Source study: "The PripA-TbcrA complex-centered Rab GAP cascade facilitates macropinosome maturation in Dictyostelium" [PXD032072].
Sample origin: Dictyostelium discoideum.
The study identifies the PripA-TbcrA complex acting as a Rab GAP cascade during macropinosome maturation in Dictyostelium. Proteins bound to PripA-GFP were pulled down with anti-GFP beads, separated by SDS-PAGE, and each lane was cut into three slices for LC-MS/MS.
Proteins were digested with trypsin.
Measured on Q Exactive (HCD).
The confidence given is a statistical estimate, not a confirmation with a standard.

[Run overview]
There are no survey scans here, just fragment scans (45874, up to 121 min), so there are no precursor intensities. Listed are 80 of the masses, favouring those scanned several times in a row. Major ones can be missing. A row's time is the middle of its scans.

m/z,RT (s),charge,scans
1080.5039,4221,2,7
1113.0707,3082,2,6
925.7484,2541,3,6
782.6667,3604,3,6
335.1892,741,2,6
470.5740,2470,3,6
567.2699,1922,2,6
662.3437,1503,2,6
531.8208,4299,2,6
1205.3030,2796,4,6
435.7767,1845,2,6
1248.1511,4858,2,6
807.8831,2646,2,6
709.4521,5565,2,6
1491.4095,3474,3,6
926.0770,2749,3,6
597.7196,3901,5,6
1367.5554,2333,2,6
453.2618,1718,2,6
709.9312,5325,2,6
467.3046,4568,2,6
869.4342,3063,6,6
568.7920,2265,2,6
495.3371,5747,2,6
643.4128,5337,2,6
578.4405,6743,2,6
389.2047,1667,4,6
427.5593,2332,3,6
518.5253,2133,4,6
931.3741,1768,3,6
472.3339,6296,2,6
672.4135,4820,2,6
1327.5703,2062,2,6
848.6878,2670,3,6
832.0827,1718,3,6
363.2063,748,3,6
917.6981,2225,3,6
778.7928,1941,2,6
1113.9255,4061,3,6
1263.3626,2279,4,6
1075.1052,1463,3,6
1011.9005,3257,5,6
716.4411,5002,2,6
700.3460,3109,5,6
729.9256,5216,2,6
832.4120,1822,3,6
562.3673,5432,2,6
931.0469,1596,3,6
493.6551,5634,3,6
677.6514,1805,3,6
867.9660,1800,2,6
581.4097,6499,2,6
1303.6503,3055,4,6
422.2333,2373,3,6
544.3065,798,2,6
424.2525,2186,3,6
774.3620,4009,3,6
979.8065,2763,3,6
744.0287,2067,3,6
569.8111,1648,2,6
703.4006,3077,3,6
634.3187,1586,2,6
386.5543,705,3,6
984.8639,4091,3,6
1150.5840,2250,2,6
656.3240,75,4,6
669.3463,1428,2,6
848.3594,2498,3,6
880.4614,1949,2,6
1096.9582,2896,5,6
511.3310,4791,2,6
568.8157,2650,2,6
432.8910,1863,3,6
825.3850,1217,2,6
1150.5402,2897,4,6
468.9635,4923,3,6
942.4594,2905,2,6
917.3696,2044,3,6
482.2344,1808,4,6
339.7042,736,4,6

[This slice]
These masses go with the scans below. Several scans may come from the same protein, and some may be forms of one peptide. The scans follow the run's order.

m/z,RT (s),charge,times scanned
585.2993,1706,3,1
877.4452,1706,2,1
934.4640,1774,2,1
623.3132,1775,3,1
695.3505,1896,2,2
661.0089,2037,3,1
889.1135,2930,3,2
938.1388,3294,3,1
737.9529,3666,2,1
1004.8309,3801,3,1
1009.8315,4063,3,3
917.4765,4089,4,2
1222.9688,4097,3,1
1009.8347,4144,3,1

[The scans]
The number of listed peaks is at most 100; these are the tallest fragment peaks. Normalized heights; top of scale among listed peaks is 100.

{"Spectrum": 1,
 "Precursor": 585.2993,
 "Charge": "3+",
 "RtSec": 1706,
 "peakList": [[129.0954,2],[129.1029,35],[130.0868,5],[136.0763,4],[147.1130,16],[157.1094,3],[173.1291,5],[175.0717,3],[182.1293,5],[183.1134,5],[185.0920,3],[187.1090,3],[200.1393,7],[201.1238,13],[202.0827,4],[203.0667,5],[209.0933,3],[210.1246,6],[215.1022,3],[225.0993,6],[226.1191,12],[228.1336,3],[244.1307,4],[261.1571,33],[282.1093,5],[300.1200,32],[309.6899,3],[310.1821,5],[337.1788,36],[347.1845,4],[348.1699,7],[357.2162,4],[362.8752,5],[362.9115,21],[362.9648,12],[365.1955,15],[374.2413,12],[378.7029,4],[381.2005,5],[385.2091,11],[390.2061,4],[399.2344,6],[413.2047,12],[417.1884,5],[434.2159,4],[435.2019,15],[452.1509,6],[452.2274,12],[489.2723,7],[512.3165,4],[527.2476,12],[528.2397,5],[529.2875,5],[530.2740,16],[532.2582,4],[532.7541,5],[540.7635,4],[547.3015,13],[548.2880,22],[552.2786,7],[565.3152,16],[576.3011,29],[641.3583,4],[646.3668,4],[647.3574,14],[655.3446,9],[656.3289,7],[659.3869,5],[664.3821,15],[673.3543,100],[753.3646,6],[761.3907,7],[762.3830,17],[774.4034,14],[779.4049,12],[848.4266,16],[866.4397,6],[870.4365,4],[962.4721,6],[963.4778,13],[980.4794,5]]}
Sequences that fit:
* QVHSLVDSNTPSDLNK (high)
From: PH domain-containing protein DDB_G0275795 (DDB_G0275795, Q1ZXL0)
Matched peaks:
y1-H2O+: 129.1029
y1-NH3+: 130.0868
y1+: 147.1130
internal-SL-CO: 173.1291
internal-DS-CO: 175.0717
internal-SL-H2O: 183.1134
internal-PS: 185.0920
internal-VD-CO: 187.1090
a2+: 200.1393
internal-SL: 201.1238
internal-SN: 202.0827
internal-DS: 203.0667
b2-H2O+: 210.1246
internal-VD: 215.1022
internal-HS: 225.0993
b2+: 228.1336
y2-NH3+: 244.1307
y2+: 261.1571
internal-PSD-H2O: 282.1093
internal-PSD: 300.1200
y6++: 337.1788
b3-H2O+: 347.1845
b3-NH3+: 348.1699
y3-NH3+: 357.2162
b3+: 365.1955
y3+: 374.2413
y7-H2O++: 378.7029
b7-H2O++: 381.2005
b7++: 390.2061
internal-PSDL: 413.2047
b4-H2O+: 434.2159
b4-NH3+: 435.2019
b4+: 452.2274
y4+: 489.2723
internal-PSDLN: 527.2476
b10-H2O++: 532.2582
b10-NH3++: 532.7541
b5-H2O+: 547.3015
b5-NH3+: 548.2880
b5+: 565.3152
y5+: 576.3011
b6-H2O+: 646.3668
b6-NH3+: 647.3574
y6-H2O+: 655.3446
y6-NH3+: 656.3289
b6+: 664.3821
y6+: 673.3543
b7-H2O+: 761.3907
b7-NH3+: 762.3830
y7+: 774.4034
b7+: 779.4049
b8-H2O+: 848.4266
b8+: 866.4397
y8-H2O+: 870.4365
b9-H2O+: 962.4721
b9+: 980.4794

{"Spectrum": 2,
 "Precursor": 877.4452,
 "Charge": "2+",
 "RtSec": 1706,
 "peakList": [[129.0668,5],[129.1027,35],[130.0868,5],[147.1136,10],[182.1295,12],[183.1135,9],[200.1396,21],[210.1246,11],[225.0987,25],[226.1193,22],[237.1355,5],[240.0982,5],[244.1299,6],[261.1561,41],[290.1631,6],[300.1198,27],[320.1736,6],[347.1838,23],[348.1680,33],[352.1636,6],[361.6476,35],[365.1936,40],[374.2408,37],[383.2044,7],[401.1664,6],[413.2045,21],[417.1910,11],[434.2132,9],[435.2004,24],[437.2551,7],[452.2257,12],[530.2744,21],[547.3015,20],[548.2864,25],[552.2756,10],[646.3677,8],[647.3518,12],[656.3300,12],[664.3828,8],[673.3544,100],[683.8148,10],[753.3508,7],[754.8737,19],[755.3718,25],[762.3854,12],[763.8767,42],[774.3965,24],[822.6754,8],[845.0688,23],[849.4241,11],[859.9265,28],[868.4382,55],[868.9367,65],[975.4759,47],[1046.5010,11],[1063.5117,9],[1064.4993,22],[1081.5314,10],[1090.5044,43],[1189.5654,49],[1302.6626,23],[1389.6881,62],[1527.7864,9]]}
Same neutral mass as scan 1, in a different charge state and at about the same time. Shared peaks include that scan's b3+, b4+, b6+, y1+, y2+, y3+, y6+ and y7+.
Sequences that fit:
* QVHSLVDSNTPSDLNK (high)
From: PH domain-containing protein DDB_G0275795 (DDB_G0275795, Q1ZXL0)
Matched peaks:
y1-H2O+: 129.1027
y1-NH3+: 130.0868
y1+: 147.1136
a2+: 200.1396
b2-H2O+: 210.1246
internal-HS: 225.0987
internal-VH: 237.1355
y2-NH3+: 244.1299
y2+: 261.1561
internal-PSD: 300.1198
b3-H2O+: 347.1838
b3-NH3+: 348.1680
b3+: 365.1936
y3+: 374.2408
internal-TPSD: 401.1664
internal-PSDL: 413.2045
b4-H2O+: 434.2132
b4-NH3+: 435.2004
internal-VHSL: 437.2551
b4+: 452.2257
b5-H2O+: 547.3015
b5-NH3+: 548.2864
b6-H2O+: 646.3677
b6-NH3+: 647.3518
y6-NH3+: 656.3300
b6+: 664.3828
y6+: 673.3544
y14-H2O++: 754.8737
y14-H2O++ isotope: 755.3718
b7-NH3+: 762.3854
y14++: 763.8767
y7+: 774.3965
prec-H2O++: 868.4382
prec-H2O++ isotope: 868.9367
y9+: 975.4759
b10-H2O+: 1063.5117
b10-NH3+: 1064.4993
b10+: 1081.5314
y10+: 1090.5044
y11+: 1189.5654
y12+: 1302.6626
y13+: 1389.6881

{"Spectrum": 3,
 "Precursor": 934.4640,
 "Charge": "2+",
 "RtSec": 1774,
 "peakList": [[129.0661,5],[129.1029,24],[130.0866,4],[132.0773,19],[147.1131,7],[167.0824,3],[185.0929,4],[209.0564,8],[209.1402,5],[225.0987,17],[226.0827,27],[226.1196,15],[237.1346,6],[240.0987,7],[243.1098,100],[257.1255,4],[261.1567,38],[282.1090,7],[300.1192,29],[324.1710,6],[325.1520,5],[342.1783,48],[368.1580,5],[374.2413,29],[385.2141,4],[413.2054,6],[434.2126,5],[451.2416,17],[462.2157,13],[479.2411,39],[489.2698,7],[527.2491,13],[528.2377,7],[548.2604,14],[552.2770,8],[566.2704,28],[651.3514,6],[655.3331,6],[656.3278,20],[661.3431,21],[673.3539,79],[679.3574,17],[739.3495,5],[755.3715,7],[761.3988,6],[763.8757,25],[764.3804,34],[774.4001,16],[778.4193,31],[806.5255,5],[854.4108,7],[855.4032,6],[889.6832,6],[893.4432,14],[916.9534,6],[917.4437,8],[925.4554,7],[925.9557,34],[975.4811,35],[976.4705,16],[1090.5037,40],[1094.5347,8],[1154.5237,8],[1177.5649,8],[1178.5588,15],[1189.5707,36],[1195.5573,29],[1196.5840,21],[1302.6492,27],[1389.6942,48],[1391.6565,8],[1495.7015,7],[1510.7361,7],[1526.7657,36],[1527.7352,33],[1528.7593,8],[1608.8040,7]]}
Compared with scan 1, the neutral mass is about 114.04 Da heavier. The peaks in common include that scan's y1+, y2+, y3+, y4+, y6+ and y7+. Moved by the same mass: that scan's b2+ to 342.1783 (b3+ here), b3+ to 479.2411 (b4+ here), b4+ to 566.2704 (b5+ here), b5+ to 679.3574 (b6+ here), b6+ to 778.4193 (b7+ here).
Sequences that fit:
* NQVHSLVDSNTPSDLNK (high)
From: PH domain-containing protein DDB_G0275795 (DDB_G0275795, Q1ZXL0)
Matched peaks:
y1-H2O+: 129.1029
y1-NH3+: 130.0866
y1+: 147.1131
internal-PS-H2O: 167.0824
internal-PS: 185.0929
internal-VH-CO: 209.1402
b2-H2O+: 225.0987
b2-NH3+: 226.0827
internal-VH: 237.1346
b2+: 243.1098
y2+: 261.1567
internal-PSD-H2O: 282.1090
internal-PSD: 300.1192
b3-H2O+: 324.1710
b3-NH3+: 325.1520
b3+: 342.1783
y3+: 374.2413
internal-PSDL: 413.2054
a4+: 451.2416
b4-NH3+: 462.2157
b4+: 479.2411
y4+: 489.2698
internal-PSDLN: 527.2491
b5-H2O+: 548.2604
b5+: 566.2704
y6-H2O+: 655.3331
y6-NH3+: 656.3278
b6-H2O+: 661.3431
y6+: 673.3539
b6+: 679.3574
y14-NH3++: 755.3715
b7-NH3+: 761.3988
y14++: 763.8757
y14++ isotope: 764.3804
y7+: 774.4001
b7+: 778.4193
b8+: 893.4432
prec-H2O++: 925.4554
prec-NH3++: 925.9557
y9+: 975.4811
y10+: 1090.5037
b10+: 1094.5347
b11-H2O+: 1177.5649
b11-NH3+: 1178.5588
y11+: 1189.5707
b11+: 1195.5573
y12+: 1302.6492
y13+: 1389.6942
y14+: 1526.7657
y15-NH3+: 1608.8040

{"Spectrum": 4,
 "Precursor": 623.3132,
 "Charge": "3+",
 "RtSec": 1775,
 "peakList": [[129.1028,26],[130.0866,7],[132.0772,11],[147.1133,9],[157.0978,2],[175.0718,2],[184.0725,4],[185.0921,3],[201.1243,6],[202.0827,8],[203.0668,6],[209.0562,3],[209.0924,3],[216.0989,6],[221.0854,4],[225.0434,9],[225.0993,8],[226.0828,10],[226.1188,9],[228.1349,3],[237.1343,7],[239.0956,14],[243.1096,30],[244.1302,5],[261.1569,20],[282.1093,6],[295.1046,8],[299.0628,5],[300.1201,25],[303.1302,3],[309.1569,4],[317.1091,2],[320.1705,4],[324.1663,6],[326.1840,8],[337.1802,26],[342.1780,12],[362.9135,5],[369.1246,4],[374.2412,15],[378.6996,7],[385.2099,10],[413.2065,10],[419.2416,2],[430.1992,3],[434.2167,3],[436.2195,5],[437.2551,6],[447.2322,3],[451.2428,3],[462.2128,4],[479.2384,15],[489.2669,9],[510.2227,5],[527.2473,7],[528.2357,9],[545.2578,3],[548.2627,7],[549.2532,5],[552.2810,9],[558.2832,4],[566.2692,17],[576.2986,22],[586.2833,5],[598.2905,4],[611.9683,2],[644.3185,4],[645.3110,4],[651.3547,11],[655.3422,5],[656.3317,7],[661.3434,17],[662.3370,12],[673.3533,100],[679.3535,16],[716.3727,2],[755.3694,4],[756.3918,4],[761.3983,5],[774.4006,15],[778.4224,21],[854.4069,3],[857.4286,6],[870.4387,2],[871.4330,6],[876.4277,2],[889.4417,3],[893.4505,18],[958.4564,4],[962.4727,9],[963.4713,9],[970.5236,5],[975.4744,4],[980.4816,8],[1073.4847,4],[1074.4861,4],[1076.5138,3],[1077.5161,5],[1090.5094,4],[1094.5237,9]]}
Same neutral mass as scan 3, in a different charge state and at about the same time. The peaks in common include scan 3's y1+, y2+, y3+, y4+, y6+, y7+, y9+ and y10+.
Sequences that fit:
* NQVHSLVDSNTPSDLNK (high)
From: PH domain-containing protein DDB_G0275795 (DDB_G0275795, Q1ZXL0)
Matched peaks:
y1-H2O+: 129.1028
y1-NH3+: 130.0866
y1+: 147.1133
internal-PS-CO: 157.0978
internal-DS-CO: 175.0718
internal-SN-H2O: 184.0725
internal-PS: 185.0921
internal-SL: 201.1243
internal-SN: 202.0827
internal-DS: 203.0668
internal-NT: 216.0989
b2-H2O+: 225.0993
b2-NH3+: 226.0828
internal-QV: 228.1349
internal-VH: 237.1343
b2+: 243.1096
y2-NH3+: 244.1302
y2+: 261.1569
internal-PSD-H2O: 282.1093
internal-PSD: 300.1201
internal-SNT: 303.1302
internal-DSN: 317.1091
b3-H2O+: 324.1663
y6++: 337.1802
b3+: 342.1780
y3+: 374.2412
y7-H2O++: 378.6996
internal-PSDL: 413.2065
internal-VHSL: 437.2551
b8++: 447.2322
a4+: 451.2428
b4-NH3+: 462.2128
b4+: 479.2384
y4+: 489.2669
internal-PSDLN: 527.2473
b5-H2O+: 548.2627
b5+: 566.2692
y5+: 576.2986
y11-H2O++: 586.2833
b11++: 598.2905
a6+: 651.3547
y6-H2O+: 655.3422
y6-NH3+: 656.3317
b6-H2O+: 661.3434
y6+: 673.3533
b6+: 679.3535
y14-NH3++: 755.3694
y7-H2O+: 756.3918
b7-NH3+: 761.3983
y7+: 774.4006
b7+: 778.4224
y8-H2O+: 870.4387
b8-NH3+: 876.4277
b8+: 893.4505
y9-NH3+: 958.4564
b9-H2O+: 962.4727
b9-H2O+ isotope: 963.4713
y9+: 975.4744
b9+: 980.4816
y10-NH3+: 1073.4847
y10-NH3+ isotope: 1074.4861
b10-H2O+: 1076.5138
y10+: 1090.5094
b10+: 1094.5237

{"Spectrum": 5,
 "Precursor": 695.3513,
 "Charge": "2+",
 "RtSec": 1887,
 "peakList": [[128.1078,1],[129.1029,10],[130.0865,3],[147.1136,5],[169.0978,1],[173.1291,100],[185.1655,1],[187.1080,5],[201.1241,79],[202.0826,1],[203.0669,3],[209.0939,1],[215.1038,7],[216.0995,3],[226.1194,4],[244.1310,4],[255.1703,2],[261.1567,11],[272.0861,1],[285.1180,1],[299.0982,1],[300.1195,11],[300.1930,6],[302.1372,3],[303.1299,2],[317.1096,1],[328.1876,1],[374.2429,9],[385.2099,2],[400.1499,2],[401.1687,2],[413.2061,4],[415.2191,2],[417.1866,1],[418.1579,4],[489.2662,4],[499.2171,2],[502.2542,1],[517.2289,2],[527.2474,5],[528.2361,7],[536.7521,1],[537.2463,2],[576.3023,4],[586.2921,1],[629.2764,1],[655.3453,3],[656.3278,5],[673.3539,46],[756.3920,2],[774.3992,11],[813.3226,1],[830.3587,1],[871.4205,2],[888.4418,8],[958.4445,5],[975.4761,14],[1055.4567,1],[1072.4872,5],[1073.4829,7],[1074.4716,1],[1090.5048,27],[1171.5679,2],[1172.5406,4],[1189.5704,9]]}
Relative to scan 2, the neutral mass is about 364.19 Da lighter. Recurring here: that scan's y1+, y2+, y3+, y6+, y7+, y9+, y10+ and y11+. Shifted by that mass: scan 2's b6+ to 300.1930 (b3+ here).
Sequences that fit:
* SLVDSNTPSDLNK (high)
From: PH domain-containing protein DDB_G0275795 (DDB_G0275795, Q1ZXL0)
Matched peaks:
y1-H2O+: 129.1029
y1-NH3+: 130.0865
y1+: 147.1136
a2+: 173.1291
internal-VD-CO: 187.1080
b2+: 201.1241
internal-SN: 202.0826
internal-DS: 203.0669
internal-VD: 215.1038
internal-NT: 216.0995
y2-NH3+: 244.1310
y2+: 261.1567
internal-SNT-H2O: 285.1180
internal-DSN-H2O: 299.0982
internal-PSD: 300.1195
b3+: 300.1930
internal-VDS: 302.1372
internal-SNT: 303.1299
internal-DSN: 317.1096
internal-LVD: 328.1876
y3+: 374.2429
internal-TPSD: 401.1687
internal-PSDL: 413.2061
b4+: 415.2191
internal-DSNT: 418.1579
y4+: 489.2662
b5+: 502.2542
internal-PSDLN: 527.2474
y10-H2O++: 536.7521
y10-NH3++: 537.2463
y5+: 576.3023
y11-H2O++: 586.2921
y6-H2O+: 655.3453
y6-NH3+: 656.3278
y6+: 673.3539
y7-H2O+: 756.3920
y7+: 774.3992
y8-NH3+: 871.4205
y8+: 888.4418
y9-NH3+: 958.4445
y9+: 975.4761
y10-H2O+: 1072.4872
y10-NH3+: 1073.4829
y10+: 1090.5048
y11-H2O+: 1171.5679
y11-NH3+: 1172.5406
y11+: 1189.5704

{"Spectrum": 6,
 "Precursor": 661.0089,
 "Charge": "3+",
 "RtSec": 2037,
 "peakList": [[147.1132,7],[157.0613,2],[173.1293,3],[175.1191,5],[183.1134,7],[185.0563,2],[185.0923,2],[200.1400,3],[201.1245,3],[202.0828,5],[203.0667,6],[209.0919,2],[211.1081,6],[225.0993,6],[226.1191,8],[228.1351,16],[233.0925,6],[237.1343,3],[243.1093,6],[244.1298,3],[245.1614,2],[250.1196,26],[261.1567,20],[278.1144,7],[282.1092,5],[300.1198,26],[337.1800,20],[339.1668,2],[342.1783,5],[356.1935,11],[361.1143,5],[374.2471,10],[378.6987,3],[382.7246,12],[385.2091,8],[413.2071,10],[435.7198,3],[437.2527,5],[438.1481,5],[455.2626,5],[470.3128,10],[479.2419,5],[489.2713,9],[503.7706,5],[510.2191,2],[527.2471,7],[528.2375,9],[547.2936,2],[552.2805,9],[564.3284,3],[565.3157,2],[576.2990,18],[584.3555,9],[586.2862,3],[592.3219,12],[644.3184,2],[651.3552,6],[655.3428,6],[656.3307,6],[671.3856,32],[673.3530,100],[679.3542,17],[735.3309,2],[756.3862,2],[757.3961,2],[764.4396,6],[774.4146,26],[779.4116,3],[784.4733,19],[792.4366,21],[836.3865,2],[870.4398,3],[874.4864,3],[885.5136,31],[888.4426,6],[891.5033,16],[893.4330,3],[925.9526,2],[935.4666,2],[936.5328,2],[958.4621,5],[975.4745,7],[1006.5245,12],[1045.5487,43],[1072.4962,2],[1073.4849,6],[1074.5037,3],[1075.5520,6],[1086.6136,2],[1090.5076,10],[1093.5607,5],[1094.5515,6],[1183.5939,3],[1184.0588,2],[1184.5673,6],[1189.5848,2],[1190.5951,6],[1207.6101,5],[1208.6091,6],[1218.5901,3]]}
Against scan 4, this peptide measures about 113.09 Da heavier. The peaks in common include scan 4's y2+, y3+, y4+, y5+, y6+, y6++, y9+ and y10+. Shifted by that mass: that scan's b2+ to 356.1935 (b3+ here), b3+ to 455.2626 (b4+ here), b4+ to 592.3219 (b5+ here), b5+ to 679.3542 (b6+ here), b6+ to 792.4366 (b7+ here).
Sequences that fit:
* LNQVHSLVDSNTPSDLNK (high)
From: PH domain-containing protein DDB_G0275795 (DDB_G0275795, Q1ZXL0)
Matched peaks:
y1+: 147.1132
internal-SL-CO: 173.1293
internal-SL-H2O: 183.1134
internal-DS-H2O: 185.0563
internal-PS: 185.0923
a2+: 200.1400
internal-SL: 201.1245
internal-SN: 202.0828
internal-DS: 203.0667
b2-NH3+: 211.1081
internal-HS: 225.0993
b2+: 228.1351
internal-VH: 237.1343
internal-NQ: 243.1093
y2-NH3+: 244.1298
y2+: 261.1567
internal-PSD-H2O: 282.1092
internal-PSD: 300.1198
y6++: 337.1800
b3-NH3+: 339.1668
internal-NQV: 342.1783
b3+: 356.1935
y3+: 374.2471
y7-H2O++: 378.6987
internal-PSDL: 413.2071
y8-H2O++: 435.7198
b4-H2O+: 437.2527
b4+: 455.2626
y9-H2O++: 479.2419
y4+: 489.2713
b9++: 503.7706
internal-PSDLN: 527.2471
b10++: 547.2936
a5+: 564.3284
y5+: 576.2990
y11-H2O++: 586.2862
b5+: 592.3219
a6+: 651.3552
y6-H2O+: 655.3428
y6-NH3+: 656.3307
y6+: 673.3530
b6+: 679.3542
y7-H2O+: 756.3862
a7+: 764.4396
b7+: 792.4366
y8-H2O+: 870.4398
b8-NH3+: 874.4864
y8+: 888.4426
b8+: 891.5033
y17-NH3++: 925.9526
y9-NH3+: 958.4621
y9+: 975.4745
b9+: 1006.5245
y10-H2O+: 1072.4962
y10-NH3+: 1073.4849
b10-H2O+: 1075.5520
y10+: 1090.5076
b10+: 1093.5607
y11+: 1189.5848
b11-NH3+: 1190.5951
b11+: 1207.6101
b11+ isotope: 1208.6091

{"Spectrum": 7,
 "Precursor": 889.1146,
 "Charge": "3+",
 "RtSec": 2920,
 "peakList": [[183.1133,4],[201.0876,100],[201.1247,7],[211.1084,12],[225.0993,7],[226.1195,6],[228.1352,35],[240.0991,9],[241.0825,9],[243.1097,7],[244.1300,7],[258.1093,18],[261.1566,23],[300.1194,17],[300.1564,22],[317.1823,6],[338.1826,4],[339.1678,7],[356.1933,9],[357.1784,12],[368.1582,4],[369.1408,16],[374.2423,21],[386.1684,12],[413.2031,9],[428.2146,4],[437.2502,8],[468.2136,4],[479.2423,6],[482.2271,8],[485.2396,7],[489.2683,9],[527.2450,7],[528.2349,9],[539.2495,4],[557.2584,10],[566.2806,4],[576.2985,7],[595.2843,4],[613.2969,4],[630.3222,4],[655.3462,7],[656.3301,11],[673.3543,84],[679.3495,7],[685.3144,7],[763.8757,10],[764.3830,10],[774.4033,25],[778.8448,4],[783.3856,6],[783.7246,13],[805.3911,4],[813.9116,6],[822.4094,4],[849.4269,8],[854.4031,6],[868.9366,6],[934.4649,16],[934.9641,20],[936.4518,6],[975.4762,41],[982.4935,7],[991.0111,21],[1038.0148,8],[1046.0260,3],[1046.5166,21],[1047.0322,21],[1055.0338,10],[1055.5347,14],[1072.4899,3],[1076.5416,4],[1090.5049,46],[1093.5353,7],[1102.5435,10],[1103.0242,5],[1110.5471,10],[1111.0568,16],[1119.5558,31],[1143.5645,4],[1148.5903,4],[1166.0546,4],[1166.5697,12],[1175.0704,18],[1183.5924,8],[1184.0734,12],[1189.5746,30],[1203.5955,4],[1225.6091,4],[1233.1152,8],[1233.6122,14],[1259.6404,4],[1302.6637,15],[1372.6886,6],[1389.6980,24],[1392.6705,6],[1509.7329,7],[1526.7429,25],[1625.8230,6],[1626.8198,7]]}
Against scan 6, this peptide measures about 684.32 Da heavier. Shared peaks include that scan's y2+, y3+, y4+, y5+, y6+, y9+, y10+ and y11+.
Sequences that fit:
* AEVQEQLNQVHSLVDSNTPSDLNK (high)
From: PH domain-containing protein DDB_G0275795 (DDB_G0275795, Q1ZXL0)
Matched peaks:
internal-SL-H2O: 183.1133
b2+: 201.0876
internal-SL: 201.1247
internal-HS: 225.0993
internal-VQ: 228.1352
internal-QE-H2O: 240.0991
internal-NQ: 243.1097
y2-NH3+: 244.1300
internal-QE: 258.1093
y2+: 261.1566
internal-PSD: 300.1194
b3+: 300.1564
internal-HSL: 338.1826
internal-EVQ-H2O: 339.1678
internal-QLN: 356.1933
internal-EVQ: 357.1784
internal-QEQ-H2O: 368.1582
y3+: 374.2423
internal-QEQ: 386.1684
internal-PSDL: 413.2031
b4+: 428.2146
internal-VHSL: 437.2502
y9-H2O++: 479.2423
internal-VQEQ: 485.2396
y4+: 489.2683
internal-PSDLN: 527.2450
b5-H2O+: 539.2495
b5+: 557.2584
y5+: 576.2985
y11++: 595.2843
y6-H2O+: 655.3462
y6-NH3+: 656.3301
y6+: 673.3543
b6+: 685.3144
y14++: 763.8757
y14++ isotope: 764.3830
y7+: 774.4033
y16-NH3++: 868.9366
y17++: 934.4649
y17++ isotope: 934.9641
y9+: 975.4762
y18-NH3++: 982.4935
y18++: 991.0111
y19-H2O++: 1046.0260
y19-NH3++: 1046.5166
y19++: 1055.0338
y19++ isotope: 1055.5347
y10-H2O+: 1072.4899
y10+: 1090.5049
y20-H2O++: 1110.5471
y20-NH3++: 1111.0568
y20++: 1119.5558
y21-NH3++: 1175.0704
y21++: 1183.5924
y11+: 1189.5746
y22++: 1233.1152
y22++ isotope: 1233.6122
y12+: 1302.6637
y13+: 1389.6980
y14-NH3+: 1509.7329
y14+: 1526.7429
y15+: 1625.8230
y15+ isotope: 1626.8198

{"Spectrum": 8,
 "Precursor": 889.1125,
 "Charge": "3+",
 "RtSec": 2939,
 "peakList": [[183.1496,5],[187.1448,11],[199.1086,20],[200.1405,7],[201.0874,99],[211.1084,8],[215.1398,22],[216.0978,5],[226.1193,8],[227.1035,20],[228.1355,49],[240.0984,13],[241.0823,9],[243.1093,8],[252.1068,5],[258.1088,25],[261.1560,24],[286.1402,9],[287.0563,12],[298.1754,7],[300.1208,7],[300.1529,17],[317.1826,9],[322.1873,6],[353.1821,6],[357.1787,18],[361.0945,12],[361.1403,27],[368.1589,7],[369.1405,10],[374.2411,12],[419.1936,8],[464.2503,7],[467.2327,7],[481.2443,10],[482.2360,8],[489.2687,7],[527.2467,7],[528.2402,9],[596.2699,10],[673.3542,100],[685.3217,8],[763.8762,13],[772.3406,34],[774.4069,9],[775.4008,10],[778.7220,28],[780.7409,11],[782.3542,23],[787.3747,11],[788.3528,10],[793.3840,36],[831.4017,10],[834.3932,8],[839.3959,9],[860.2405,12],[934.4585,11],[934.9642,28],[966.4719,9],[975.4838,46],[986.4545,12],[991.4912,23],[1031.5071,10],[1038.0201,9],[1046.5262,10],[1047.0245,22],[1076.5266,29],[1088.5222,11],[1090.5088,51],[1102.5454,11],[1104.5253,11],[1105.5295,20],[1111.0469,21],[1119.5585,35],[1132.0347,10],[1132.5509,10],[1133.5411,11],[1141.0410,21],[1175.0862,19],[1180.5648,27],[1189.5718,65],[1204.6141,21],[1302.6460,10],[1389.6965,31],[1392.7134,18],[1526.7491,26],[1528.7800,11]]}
The same precursor as scan 7 and at about the same time. Shared peaks include scan 7's y10+, y11+, y12+, y13+, y14+, y14++, y17++ and y20++.
Sequences that fit:
* AEVQEQLNQVHSLVDSNTPSDLNK (high)
From: PH domain-containing protein DDB_G0275795 (DDB_G0275795, Q1ZXL0)
Matched peaks:
b2+: 201.0874
y2+: 261.1560
internal-TPS: 286.1402
internal-PSD: 300.1208
b3+: 300.1529
internal-EVQ: 357.1787
y3+: 374.2411
y4+: 489.2687
internal-PSDLN: 527.2467
y6+: 673.3542
b6+: 685.3217
y14++: 763.8762
y7+: 774.4069
y17++: 934.4585
y9+: 975.4838
y19-NH3++: 1046.5262
y19-NH3++ isotope: 1047.0245
y10+: 1090.5088
y20-NH3++: 1111.0469
y20++: 1119.5585
y21-NH3++: 1175.0862
y11+: 1189.5718
y12+: 1302.6460
y13+: 1389.6965
y14+: 1526.7491

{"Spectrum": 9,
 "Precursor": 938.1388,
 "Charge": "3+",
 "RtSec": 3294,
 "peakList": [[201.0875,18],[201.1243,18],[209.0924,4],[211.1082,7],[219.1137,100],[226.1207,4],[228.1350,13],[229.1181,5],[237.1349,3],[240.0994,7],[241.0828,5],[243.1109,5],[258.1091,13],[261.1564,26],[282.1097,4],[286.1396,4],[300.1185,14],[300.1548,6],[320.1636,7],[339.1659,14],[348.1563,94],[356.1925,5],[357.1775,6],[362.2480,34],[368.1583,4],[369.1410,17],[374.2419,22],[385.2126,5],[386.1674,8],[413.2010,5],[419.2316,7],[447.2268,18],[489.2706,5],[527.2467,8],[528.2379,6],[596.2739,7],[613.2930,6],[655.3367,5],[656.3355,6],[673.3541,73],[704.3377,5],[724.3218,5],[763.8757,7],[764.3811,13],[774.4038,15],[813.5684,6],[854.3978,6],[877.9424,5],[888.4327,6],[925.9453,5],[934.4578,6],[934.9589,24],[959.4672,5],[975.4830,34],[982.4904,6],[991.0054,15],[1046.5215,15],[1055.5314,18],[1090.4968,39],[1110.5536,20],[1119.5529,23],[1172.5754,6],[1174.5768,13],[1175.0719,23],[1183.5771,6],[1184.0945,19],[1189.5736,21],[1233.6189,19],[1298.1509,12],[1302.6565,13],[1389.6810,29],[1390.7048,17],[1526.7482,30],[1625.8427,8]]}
Compared with scan 7, this peptide measures about 147.07 Da heavier. Shared peaks include that scan's y13+, y14+, y14++, y15+, y17++, y18++, y20++ and y21++. Moved by the same mass: that scan's b2+ to 348.1563 (b3+ here), b3+ to 447.2268 (b4+ here), b5+ to 704.3377 (b6+ here).
Sequences that fit:
* FAEVQEQLNQVHSLVDSNTPSDLNK (high)
From: PH domain-containing protein DDB_G0275795 (DDB_G0275795, Q1ZXL0)
Matched peaks:
internal-AE: 201.0875
internal-SL: 201.1243
internal-EV-H2O: 211.1082
b2+: 219.1137
internal-VQ: 228.1350
internal-EV: 229.1181
internal-VH: 237.1349
internal-QE-H2O: 240.0994
internal-NQ: 243.1109
internal-QE: 258.1091
y2+: 261.1564
internal-PSD-H2O: 282.1097
internal-TPS: 286.1396
internal-PSD: 300.1185
internal-AEV: 300.1548
a3+: 320.1636
internal-EVQ-H2O: 339.1659
b3+: 348.1563
internal-QLN: 356.1925
internal-EVQ: 357.1775
internal-QEQ-H2O: 368.1583
y3+: 374.2419
internal-QEQ: 386.1674
internal-PSDL: 413.2010
a4+: 419.2316
b4+: 447.2268
y4+: 489.2706
internal-PSDLN: 527.2467
y6-H2O+: 655.3367
y6-NH3+: 656.3355
y6+: 673.3541
b6+: 704.3377
y14++: 763.8757
y14++ isotope: 764.3811
y7+: 774.4038
y8+: 888.4327
y17-NH3++: 925.9453
y17++: 934.4578
y9+: 975.4830
y18-NH3++: 982.4904
y18++: 991.0054
y19-NH3++: 1046.5215
y10+: 1090.4968
b20-NH3++: 1110.5536
y20++: 1119.5529
y21-H2O++: 1174.5768
y21-NH3++: 1175.0719
y21++: 1183.5771
y11+: 1189.5736
y12+: 1302.6565
y13+: 1389.6810
y14+: 1526.7482
y15+: 1625.8427

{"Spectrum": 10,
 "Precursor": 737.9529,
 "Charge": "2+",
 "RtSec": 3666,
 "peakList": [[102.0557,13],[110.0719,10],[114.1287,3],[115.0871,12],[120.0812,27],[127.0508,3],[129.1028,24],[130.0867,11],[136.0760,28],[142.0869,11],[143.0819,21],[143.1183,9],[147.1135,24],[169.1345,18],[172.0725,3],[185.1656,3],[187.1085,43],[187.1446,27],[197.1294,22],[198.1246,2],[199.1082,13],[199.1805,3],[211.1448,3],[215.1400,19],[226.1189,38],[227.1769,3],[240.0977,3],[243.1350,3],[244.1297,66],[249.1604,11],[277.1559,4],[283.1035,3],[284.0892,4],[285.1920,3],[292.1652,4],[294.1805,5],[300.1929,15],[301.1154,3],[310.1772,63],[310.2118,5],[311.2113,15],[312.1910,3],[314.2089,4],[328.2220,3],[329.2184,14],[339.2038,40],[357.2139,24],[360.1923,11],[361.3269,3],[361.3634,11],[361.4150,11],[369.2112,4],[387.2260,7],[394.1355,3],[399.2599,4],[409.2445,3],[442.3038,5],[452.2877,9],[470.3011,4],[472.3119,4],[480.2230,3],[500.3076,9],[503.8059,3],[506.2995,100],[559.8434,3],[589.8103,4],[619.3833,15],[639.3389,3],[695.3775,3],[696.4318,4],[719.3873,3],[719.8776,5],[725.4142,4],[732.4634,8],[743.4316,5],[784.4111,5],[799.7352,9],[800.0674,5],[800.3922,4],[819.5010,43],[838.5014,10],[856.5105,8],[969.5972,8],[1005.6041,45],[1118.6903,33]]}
Sequences that fit:
* AATILK(cm)SLLPVYK (medium)
From: PH domain-containing protein DDB_G0275795 (DDB_G0275795, Q1ZXL0), if the peptide is right
Matched peaks:
a2+: 115.0871
y1-H2O+: 129.1028
y1-NH3+: 130.0867
Imm-Y: 136.0760
b2+: 143.0819
y1+: 147.1135
internal-PV-CO: 169.1345
internal-TI-CO: 187.1446
internal-PV: 197.1294
internal-IL-CO: 199.1805
internal-LP: 211.1448
internal-TI: 215.1400
b3-H2O+: 226.1189
internal-IL: 227.1769
b3+: 244.1297
y2-H2O+: 292.1652
internal-LK(cm): 300.1929
y2+: 310.1772
internal-LPV: 310.2118
internal-SLL: 314.2089
internal-TIL: 328.2220
a4+: 329.2184
b4-H2O+: 339.2038
b4+: 357.2139
internal-PVY: 360.1923
internal-LK(cm)S-H2O: 369.2112
internal-LK(cm)S: 387.2260
internal-ATIL: 399.2599
y3+: 409.2445
a5+: 442.3038
b5-H2O+: 452.2877
b5+: 470.3011
internal-ILK(cm)S: 500.3076
y4+: 506.2995
y9++: 559.8434
y5+: 619.3833
b7-H2O+: 725.4142
y6+: 732.4634
b7+: 743.4316
y7+: 819.5010
b8-H2O+: 838.5014
b8+: 856.5105
b9+: 969.5972
y8+: 1005.6041
y9+: 1118.6903

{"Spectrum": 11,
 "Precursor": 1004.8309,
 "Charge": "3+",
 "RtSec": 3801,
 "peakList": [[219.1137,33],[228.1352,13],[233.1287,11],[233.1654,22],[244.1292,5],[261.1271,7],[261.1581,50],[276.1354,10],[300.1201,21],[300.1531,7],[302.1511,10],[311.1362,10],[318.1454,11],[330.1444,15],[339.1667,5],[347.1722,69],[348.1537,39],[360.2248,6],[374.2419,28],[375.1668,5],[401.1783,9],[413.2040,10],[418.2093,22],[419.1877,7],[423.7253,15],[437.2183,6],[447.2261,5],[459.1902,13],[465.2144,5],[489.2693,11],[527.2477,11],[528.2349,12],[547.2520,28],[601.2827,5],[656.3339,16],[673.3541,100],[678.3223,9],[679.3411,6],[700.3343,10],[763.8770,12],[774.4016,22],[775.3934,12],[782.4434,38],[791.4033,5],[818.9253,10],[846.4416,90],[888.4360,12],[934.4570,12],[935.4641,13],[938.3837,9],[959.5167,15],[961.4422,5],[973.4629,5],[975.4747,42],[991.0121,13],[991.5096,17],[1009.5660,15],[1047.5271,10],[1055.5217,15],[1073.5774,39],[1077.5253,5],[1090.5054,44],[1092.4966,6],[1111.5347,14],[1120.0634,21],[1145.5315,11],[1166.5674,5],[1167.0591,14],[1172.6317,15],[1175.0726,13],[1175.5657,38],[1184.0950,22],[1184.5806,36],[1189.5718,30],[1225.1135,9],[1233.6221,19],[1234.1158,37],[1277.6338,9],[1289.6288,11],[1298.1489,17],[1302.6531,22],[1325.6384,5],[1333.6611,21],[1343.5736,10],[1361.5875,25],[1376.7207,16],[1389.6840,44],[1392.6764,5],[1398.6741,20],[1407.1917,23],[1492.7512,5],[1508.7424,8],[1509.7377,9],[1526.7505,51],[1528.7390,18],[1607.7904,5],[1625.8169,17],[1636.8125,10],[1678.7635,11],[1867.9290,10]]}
Compared with scan 9, the neutral mass is about 200.08 Da heavier. The peaks in common include scan 9's y11+, y12+, y13+, y14+, y14++, y15+, y17++ and y18++.
Sequences that fit:
* AQFAEVQEQ(deam)LNQVHSLVDSNTPSDLNK (fairly high)
From: PH domain-containing protein DDB_G0275795 (DDB_G0275795, Q1ZXL0)
Matched peaks:
internal-FA: 219.1137
internal-VQ: 228.1352
y2-NH3+: 244.1292
y2+: 261.1581
internal-QF: 276.1354
internal-PSD: 300.1201
b3-NH3+: 330.1444
b3+: 347.1722
internal-FAE: 348.1537
y3+: 374.2419
b4-NH3+: 401.1783
internal-PSDL: 413.2040
b4+: 418.2093
internal-FAEV: 447.2261
y4+: 489.2693
internal-PSDLN: 527.2477
b5+: 547.2520
y6-NH3+: 656.3339
y6+: 673.3541
y14++: 763.8770
y7+: 774.4016
y8+: 888.4360
y17++: 934.4570
y9+: 975.4747
y18++: 991.0121
y18++ isotope: 991.5096
y19++: 1055.5217
y10+: 1090.5054
b20-NH3++: 1111.5347
y20++: 1120.0634
b10+: 1145.5315
y21-H2O++: 1175.0726
y21-NH3++: 1175.5657
y21++: 1184.0950
y11+: 1189.5718
y22-NH3++: 1225.1135
y22++: 1233.6221
y22++ isotope: 1234.1158
y23-NH3++: 1289.6288
y23++: 1298.1489
y12+: 1302.6531
y24++: 1333.6611
y13+: 1389.6840
y25-NH3++: 1398.6741
y25++: 1407.1917
y14-H2O+: 1508.7424
y14-NH3+: 1509.7377
y14+: 1526.7505
y15-H2O+: 1607.7904
y15+: 1625.8169
y17+: 1867.9290

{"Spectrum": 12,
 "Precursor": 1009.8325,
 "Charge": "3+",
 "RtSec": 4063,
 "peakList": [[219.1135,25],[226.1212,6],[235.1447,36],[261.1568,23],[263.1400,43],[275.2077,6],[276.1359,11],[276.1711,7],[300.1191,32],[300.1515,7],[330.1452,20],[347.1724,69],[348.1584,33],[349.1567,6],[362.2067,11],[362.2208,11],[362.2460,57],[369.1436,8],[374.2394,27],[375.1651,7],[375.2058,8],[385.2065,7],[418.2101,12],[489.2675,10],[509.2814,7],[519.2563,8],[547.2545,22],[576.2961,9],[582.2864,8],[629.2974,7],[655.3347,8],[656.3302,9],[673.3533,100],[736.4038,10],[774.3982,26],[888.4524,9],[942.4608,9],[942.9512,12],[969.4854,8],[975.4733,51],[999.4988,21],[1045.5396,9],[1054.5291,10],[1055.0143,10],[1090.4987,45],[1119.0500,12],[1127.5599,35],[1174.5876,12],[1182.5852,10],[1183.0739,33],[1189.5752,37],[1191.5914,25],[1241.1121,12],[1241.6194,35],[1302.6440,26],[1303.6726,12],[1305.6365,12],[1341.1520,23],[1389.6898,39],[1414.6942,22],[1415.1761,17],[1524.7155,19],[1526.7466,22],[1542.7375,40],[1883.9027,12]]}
Against scan 11, this peptide measures about 15.00 Da heavier. Recurring here: that scan's y6+, y7+, y8+, y9+, y10+, y11+, y12+ and y13+. Shifted by that mass, divided by the ion's charge: that scan's y21++ to 1191.5914, y22++ to 1241.1121, y23++ to 1305.6365, y24++ to 1341.1520, y25++ to 1414.6942.
Sequences that fit:
* AQFAEVQEQLNQVH(ox)SLVDSNTPSDLNK (medium)
From: PH domain-containing protein DDB_G0275795 (DDB_G0275795, Q1ZXL0), if the peptide is right
Matched peaks:
internal-FA: 219.1135
y2+: 261.1568
internal-QF: 276.1359
internal-PSD: 300.1191
b3-NH3+: 330.1452
b3+: 347.1724
internal-FAE: 348.1584
y3+: 374.2394
b4+: 418.2101
y4+: 489.2675
a5+: 519.2563
b5+: 547.2545
y5+: 576.2961
b6-NH3+: 629.2974
y6-H2O+: 655.3347
y6-NH3+: 656.3302
y6+: 673.3533
y7+: 774.3982
y8+: 888.4524
y17++: 942.4608
b17++: 969.4854
y9+: 975.4733
y19-NH3++: 1054.5291
y10+: 1090.4987
y20-NH3++: 1119.0500
b20++: 1127.5599
y21-H2O++: 1182.5852
y21-NH3++: 1183.0739
y11+: 1189.5752
y21++: 1191.5914
y22++: 1241.1121
y12+: 1302.6440
y23++: 1305.6365
y24++: 1341.1520
y13+: 1389.6898
y25++: 1414.6942
y14-H2O+: 1524.7155
y14+: 1542.7375
y17+: 1883.9027

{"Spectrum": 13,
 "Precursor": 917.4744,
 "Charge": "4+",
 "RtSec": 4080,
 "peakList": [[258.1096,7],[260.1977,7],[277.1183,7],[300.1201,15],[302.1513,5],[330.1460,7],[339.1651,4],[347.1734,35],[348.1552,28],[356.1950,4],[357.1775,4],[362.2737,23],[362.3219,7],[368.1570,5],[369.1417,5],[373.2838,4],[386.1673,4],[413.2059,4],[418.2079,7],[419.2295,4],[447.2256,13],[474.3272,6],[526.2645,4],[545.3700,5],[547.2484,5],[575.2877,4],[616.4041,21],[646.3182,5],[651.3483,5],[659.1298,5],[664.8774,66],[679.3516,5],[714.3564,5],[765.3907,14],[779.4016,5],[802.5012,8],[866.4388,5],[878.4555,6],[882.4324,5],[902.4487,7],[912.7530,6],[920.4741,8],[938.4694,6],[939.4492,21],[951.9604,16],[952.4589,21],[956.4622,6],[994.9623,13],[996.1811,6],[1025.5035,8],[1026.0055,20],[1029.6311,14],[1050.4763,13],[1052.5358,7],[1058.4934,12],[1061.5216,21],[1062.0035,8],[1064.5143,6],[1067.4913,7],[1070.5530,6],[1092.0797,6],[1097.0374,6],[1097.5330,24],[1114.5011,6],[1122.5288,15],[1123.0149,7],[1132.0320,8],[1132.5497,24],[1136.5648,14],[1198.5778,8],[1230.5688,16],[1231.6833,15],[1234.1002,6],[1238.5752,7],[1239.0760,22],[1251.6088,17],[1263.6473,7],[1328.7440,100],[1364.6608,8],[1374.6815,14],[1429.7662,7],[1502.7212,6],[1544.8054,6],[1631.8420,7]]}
Sequences that fit:
* AQFAEVQEQLNQVHSLVDSNTPSDLNK(cm)AATILK (low)
From: PH domain-containing protein DDB_G0275795 (DDB_G0275795, Q1ZXL0), if the peptide is right
Matched peaks:
y2+: 260.1977
internal-PSD: 300.1201
b3-NH3+: 330.1460
internal-EVQ-H2O: 339.1651
b3+: 347.1734
internal-FAE: 348.1552
internal-QLN: 356.1950
internal-EVQ: 357.1775
internal-QEQ-H2O: 368.1570
y3+: 373.2838
internal-QEQ: 386.1673
internal-PSDL: 413.2059
b4+: 418.2079
internal-FAEV: 447.2256
y4+: 474.3272
y5+: 545.3700
b5+: 547.2484
y6+: 616.4041
b6+: 646.3182
y12++: 664.8774
y7+: 802.5012
y9+: 1029.6311
b31+++: 1136.5648
y11+: 1231.6833
y12+: 1328.7440
y13+: 1429.7662

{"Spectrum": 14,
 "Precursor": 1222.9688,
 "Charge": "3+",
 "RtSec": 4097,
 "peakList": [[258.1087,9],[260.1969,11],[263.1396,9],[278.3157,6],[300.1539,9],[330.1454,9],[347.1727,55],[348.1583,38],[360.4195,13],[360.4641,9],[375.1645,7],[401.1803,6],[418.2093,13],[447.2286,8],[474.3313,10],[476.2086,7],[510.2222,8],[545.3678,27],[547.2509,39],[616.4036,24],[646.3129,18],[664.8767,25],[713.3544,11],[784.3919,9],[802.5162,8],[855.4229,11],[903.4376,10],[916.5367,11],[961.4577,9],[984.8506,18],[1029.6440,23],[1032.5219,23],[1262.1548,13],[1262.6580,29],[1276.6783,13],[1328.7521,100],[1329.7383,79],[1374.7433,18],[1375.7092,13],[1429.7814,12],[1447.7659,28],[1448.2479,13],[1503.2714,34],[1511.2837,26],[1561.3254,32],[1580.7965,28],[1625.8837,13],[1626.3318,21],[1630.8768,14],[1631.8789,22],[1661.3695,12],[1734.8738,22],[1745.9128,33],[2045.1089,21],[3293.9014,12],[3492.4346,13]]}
Relative to scan 11, this peptide measures about 654.41 Da heavier. Recurring here: scan 11's b3+, b4+ and b5+. Moved by the same mass, divided by the ion's charge: that scan's y21++ to 1511.2837 (y27++ here).
Sequences that fit:
* AQFAEVQEQLNQVHSLVDSNTPSDLNK(cm)AATILK (medium)
From: PH domain-containing protein DDB_G0275795 (DDB_G0275795, Q1ZXL0), if the peptide is right
Matched peaks:
internal-QE: 258.1087
y2+: 260.1969
internal-AEV: 300.1539
b3-NH3+: 330.1454
b3+: 347.1727
internal-FAE: 348.1583
b4-NH3+: 401.1803
b4+: 418.2093
internal-FAEV: 447.2286
y4+: 474.3313
y5+: 545.3678
b5+: 547.2509
y6+: 616.4036
b6+: 646.3129
y12++: 664.8767
internal-PSDLNK(cm): 713.3544
y7+: 802.5162
b15++: 855.4229
b8+: 903.4376
y8+: 916.5367
y9+: 1029.6440
y23++: 1262.1548
y23++ isotope: 1262.6580
y12+: 1328.7521
y13+: 1429.7814
y27++: 1511.2837
y15+: 1630.8768
y15+ isotope: 1631.8789
y16+: 1745.9128
y19+: 2045.1089

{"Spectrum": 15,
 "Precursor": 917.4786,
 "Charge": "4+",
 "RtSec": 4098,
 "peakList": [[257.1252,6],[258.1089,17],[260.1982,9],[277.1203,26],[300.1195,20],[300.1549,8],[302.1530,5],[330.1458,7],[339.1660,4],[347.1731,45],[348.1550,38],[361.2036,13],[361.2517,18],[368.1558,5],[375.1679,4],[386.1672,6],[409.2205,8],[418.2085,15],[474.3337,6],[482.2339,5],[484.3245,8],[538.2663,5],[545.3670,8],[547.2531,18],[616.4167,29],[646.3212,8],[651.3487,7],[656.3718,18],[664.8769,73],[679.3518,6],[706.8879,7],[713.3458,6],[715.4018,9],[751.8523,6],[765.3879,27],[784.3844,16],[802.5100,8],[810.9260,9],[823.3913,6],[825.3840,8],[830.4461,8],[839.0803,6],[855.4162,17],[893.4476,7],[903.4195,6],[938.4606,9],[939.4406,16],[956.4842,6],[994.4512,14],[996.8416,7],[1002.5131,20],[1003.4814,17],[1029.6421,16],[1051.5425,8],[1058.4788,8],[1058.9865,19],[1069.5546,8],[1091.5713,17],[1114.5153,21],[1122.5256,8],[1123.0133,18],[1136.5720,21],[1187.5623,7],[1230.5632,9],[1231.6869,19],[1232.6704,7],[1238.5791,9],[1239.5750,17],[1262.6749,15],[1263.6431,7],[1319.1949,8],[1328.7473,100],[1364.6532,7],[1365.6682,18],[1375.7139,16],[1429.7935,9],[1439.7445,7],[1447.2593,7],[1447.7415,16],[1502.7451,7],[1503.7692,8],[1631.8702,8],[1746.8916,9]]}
Relative to scan 11, this peptide measures about 654.41 Da heavier. Shared peaks include scan 11's b3+, b4+ and b5+. Shifted by that mass, divided by the ion's charge: that scan's y20++ to 1447.2593 (y26++ here).
Sequences that fit:
* AQFAEVQEQLNQVHSLVDSNTPSDLNK(cm)AATILK (medium)
From: PH domain-containing protein DDB_G0275795 (DDB_G0275795, Q1ZXL0), if the peptide is right
Matched peaks:
y2+: 260.1982
internal-PSD: 300.1195
internal-AEV: 300.1549
b3-NH3+: 330.1458
b3+: 347.1731
internal-FAE: 348.1550
internal-QEQ-H2O: 368.1558
internal-QEQ: 386.1672
b4+: 418.2085
y4+: 474.3337
y5+: 545.3670
b5+: 547.2531
b6+: 646.3212
y12-NH3++: 656.3718
y12++: 664.8769
y13-NH3++: 706.8879
internal-PSDLNK(cm): 713.3458
y13++: 715.4018
y7+: 802.5100
b15++: 855.4162
b8+: 903.4195
y9+: 1029.6421
y20++: 1091.5713
b31+++: 1136.5720
y11+: 1231.6869
y12+: 1328.7473
y13+: 1429.7935
y26++: 1447.2593
y27-NH3++: 1502.7451

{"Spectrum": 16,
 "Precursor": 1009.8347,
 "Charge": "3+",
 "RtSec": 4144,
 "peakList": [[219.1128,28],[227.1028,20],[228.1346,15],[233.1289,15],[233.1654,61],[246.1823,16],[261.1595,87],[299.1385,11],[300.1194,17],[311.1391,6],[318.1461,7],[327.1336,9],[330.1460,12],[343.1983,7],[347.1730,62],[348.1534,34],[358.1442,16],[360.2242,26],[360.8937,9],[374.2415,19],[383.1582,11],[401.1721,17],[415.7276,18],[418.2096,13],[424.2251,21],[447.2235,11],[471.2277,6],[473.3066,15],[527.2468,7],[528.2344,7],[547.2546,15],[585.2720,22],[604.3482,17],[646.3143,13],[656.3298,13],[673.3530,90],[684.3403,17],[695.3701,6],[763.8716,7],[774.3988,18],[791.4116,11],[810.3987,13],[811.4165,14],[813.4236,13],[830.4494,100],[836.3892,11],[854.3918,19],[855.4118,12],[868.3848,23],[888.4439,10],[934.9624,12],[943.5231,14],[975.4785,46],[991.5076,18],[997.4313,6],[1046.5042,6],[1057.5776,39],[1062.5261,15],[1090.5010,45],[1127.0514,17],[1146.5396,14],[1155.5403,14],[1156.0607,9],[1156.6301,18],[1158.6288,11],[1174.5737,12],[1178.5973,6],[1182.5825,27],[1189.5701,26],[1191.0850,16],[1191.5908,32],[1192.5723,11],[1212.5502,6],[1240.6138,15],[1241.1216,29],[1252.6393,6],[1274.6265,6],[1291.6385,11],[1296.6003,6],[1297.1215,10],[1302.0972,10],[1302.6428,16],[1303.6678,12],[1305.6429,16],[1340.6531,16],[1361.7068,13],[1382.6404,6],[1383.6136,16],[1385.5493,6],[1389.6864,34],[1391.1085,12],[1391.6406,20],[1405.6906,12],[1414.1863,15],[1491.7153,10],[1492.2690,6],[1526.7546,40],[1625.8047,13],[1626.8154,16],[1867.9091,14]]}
Sequences that fit: not identified

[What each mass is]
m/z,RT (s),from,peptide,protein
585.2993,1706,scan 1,QVHSLVDSNTPSDLNK,DDB_G0275795
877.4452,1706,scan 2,QVHSLVDSNTPSDLNK,DDB_G0275795
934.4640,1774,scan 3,NQVHSLVDSNTPSDLNK,DDB_G0275795
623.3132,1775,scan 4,NQVHSLVDSNTPSDLNK,DDB_G0275795
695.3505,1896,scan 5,SLVDSNTPSDLNK,DDB_G0275795
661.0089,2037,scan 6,LNQVHSLVDSNTPSDLNK,DDB_G0275795
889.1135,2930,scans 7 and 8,AEVQEQLNQVHSLVDSNTPSDLNK,DDB_G0275795
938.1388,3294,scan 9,FAEVQEQLNQVHSLVDSNTPSDLNK,DDB_G0275795
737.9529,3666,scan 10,AATILK(cm)SLLPVYK (uncertain),"DDB_G0275795, if the peptide is right"
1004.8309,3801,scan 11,AQFAEVQEQ(deam)LNQVHSLVDSNTPSDLNK,DDB_G0275795
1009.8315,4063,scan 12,AQFAEVQEQLNQVH(ox)SLVDSNTPSDLNK (uncertain),"DDB_G0275795, if the peptide is right"
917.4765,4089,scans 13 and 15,AQFAEVQEQLNQVHSLVDSNTPSDLNK(cm)AATILK (uncertain),"DDB_G0275795, if the peptide is right"
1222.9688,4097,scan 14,AQFAEVQEQLNQVHSLVDSNTPSDLNK(cm)AATILK (uncertain),"DDB_G0275795, if the peptide is right"
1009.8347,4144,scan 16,unlabelled,-

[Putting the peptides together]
- Scans 1, 2, 3, 4, 5, 6, 7, 8, 9 and 11: 7 peptides of PH domain-containing protein DDB_G0275795 (DDB_G0275795, Q1ZXL0). These scans cover residues 6-32 of its 808 residues. Scans 10, 12, 13, 14 and 15 may belong here too.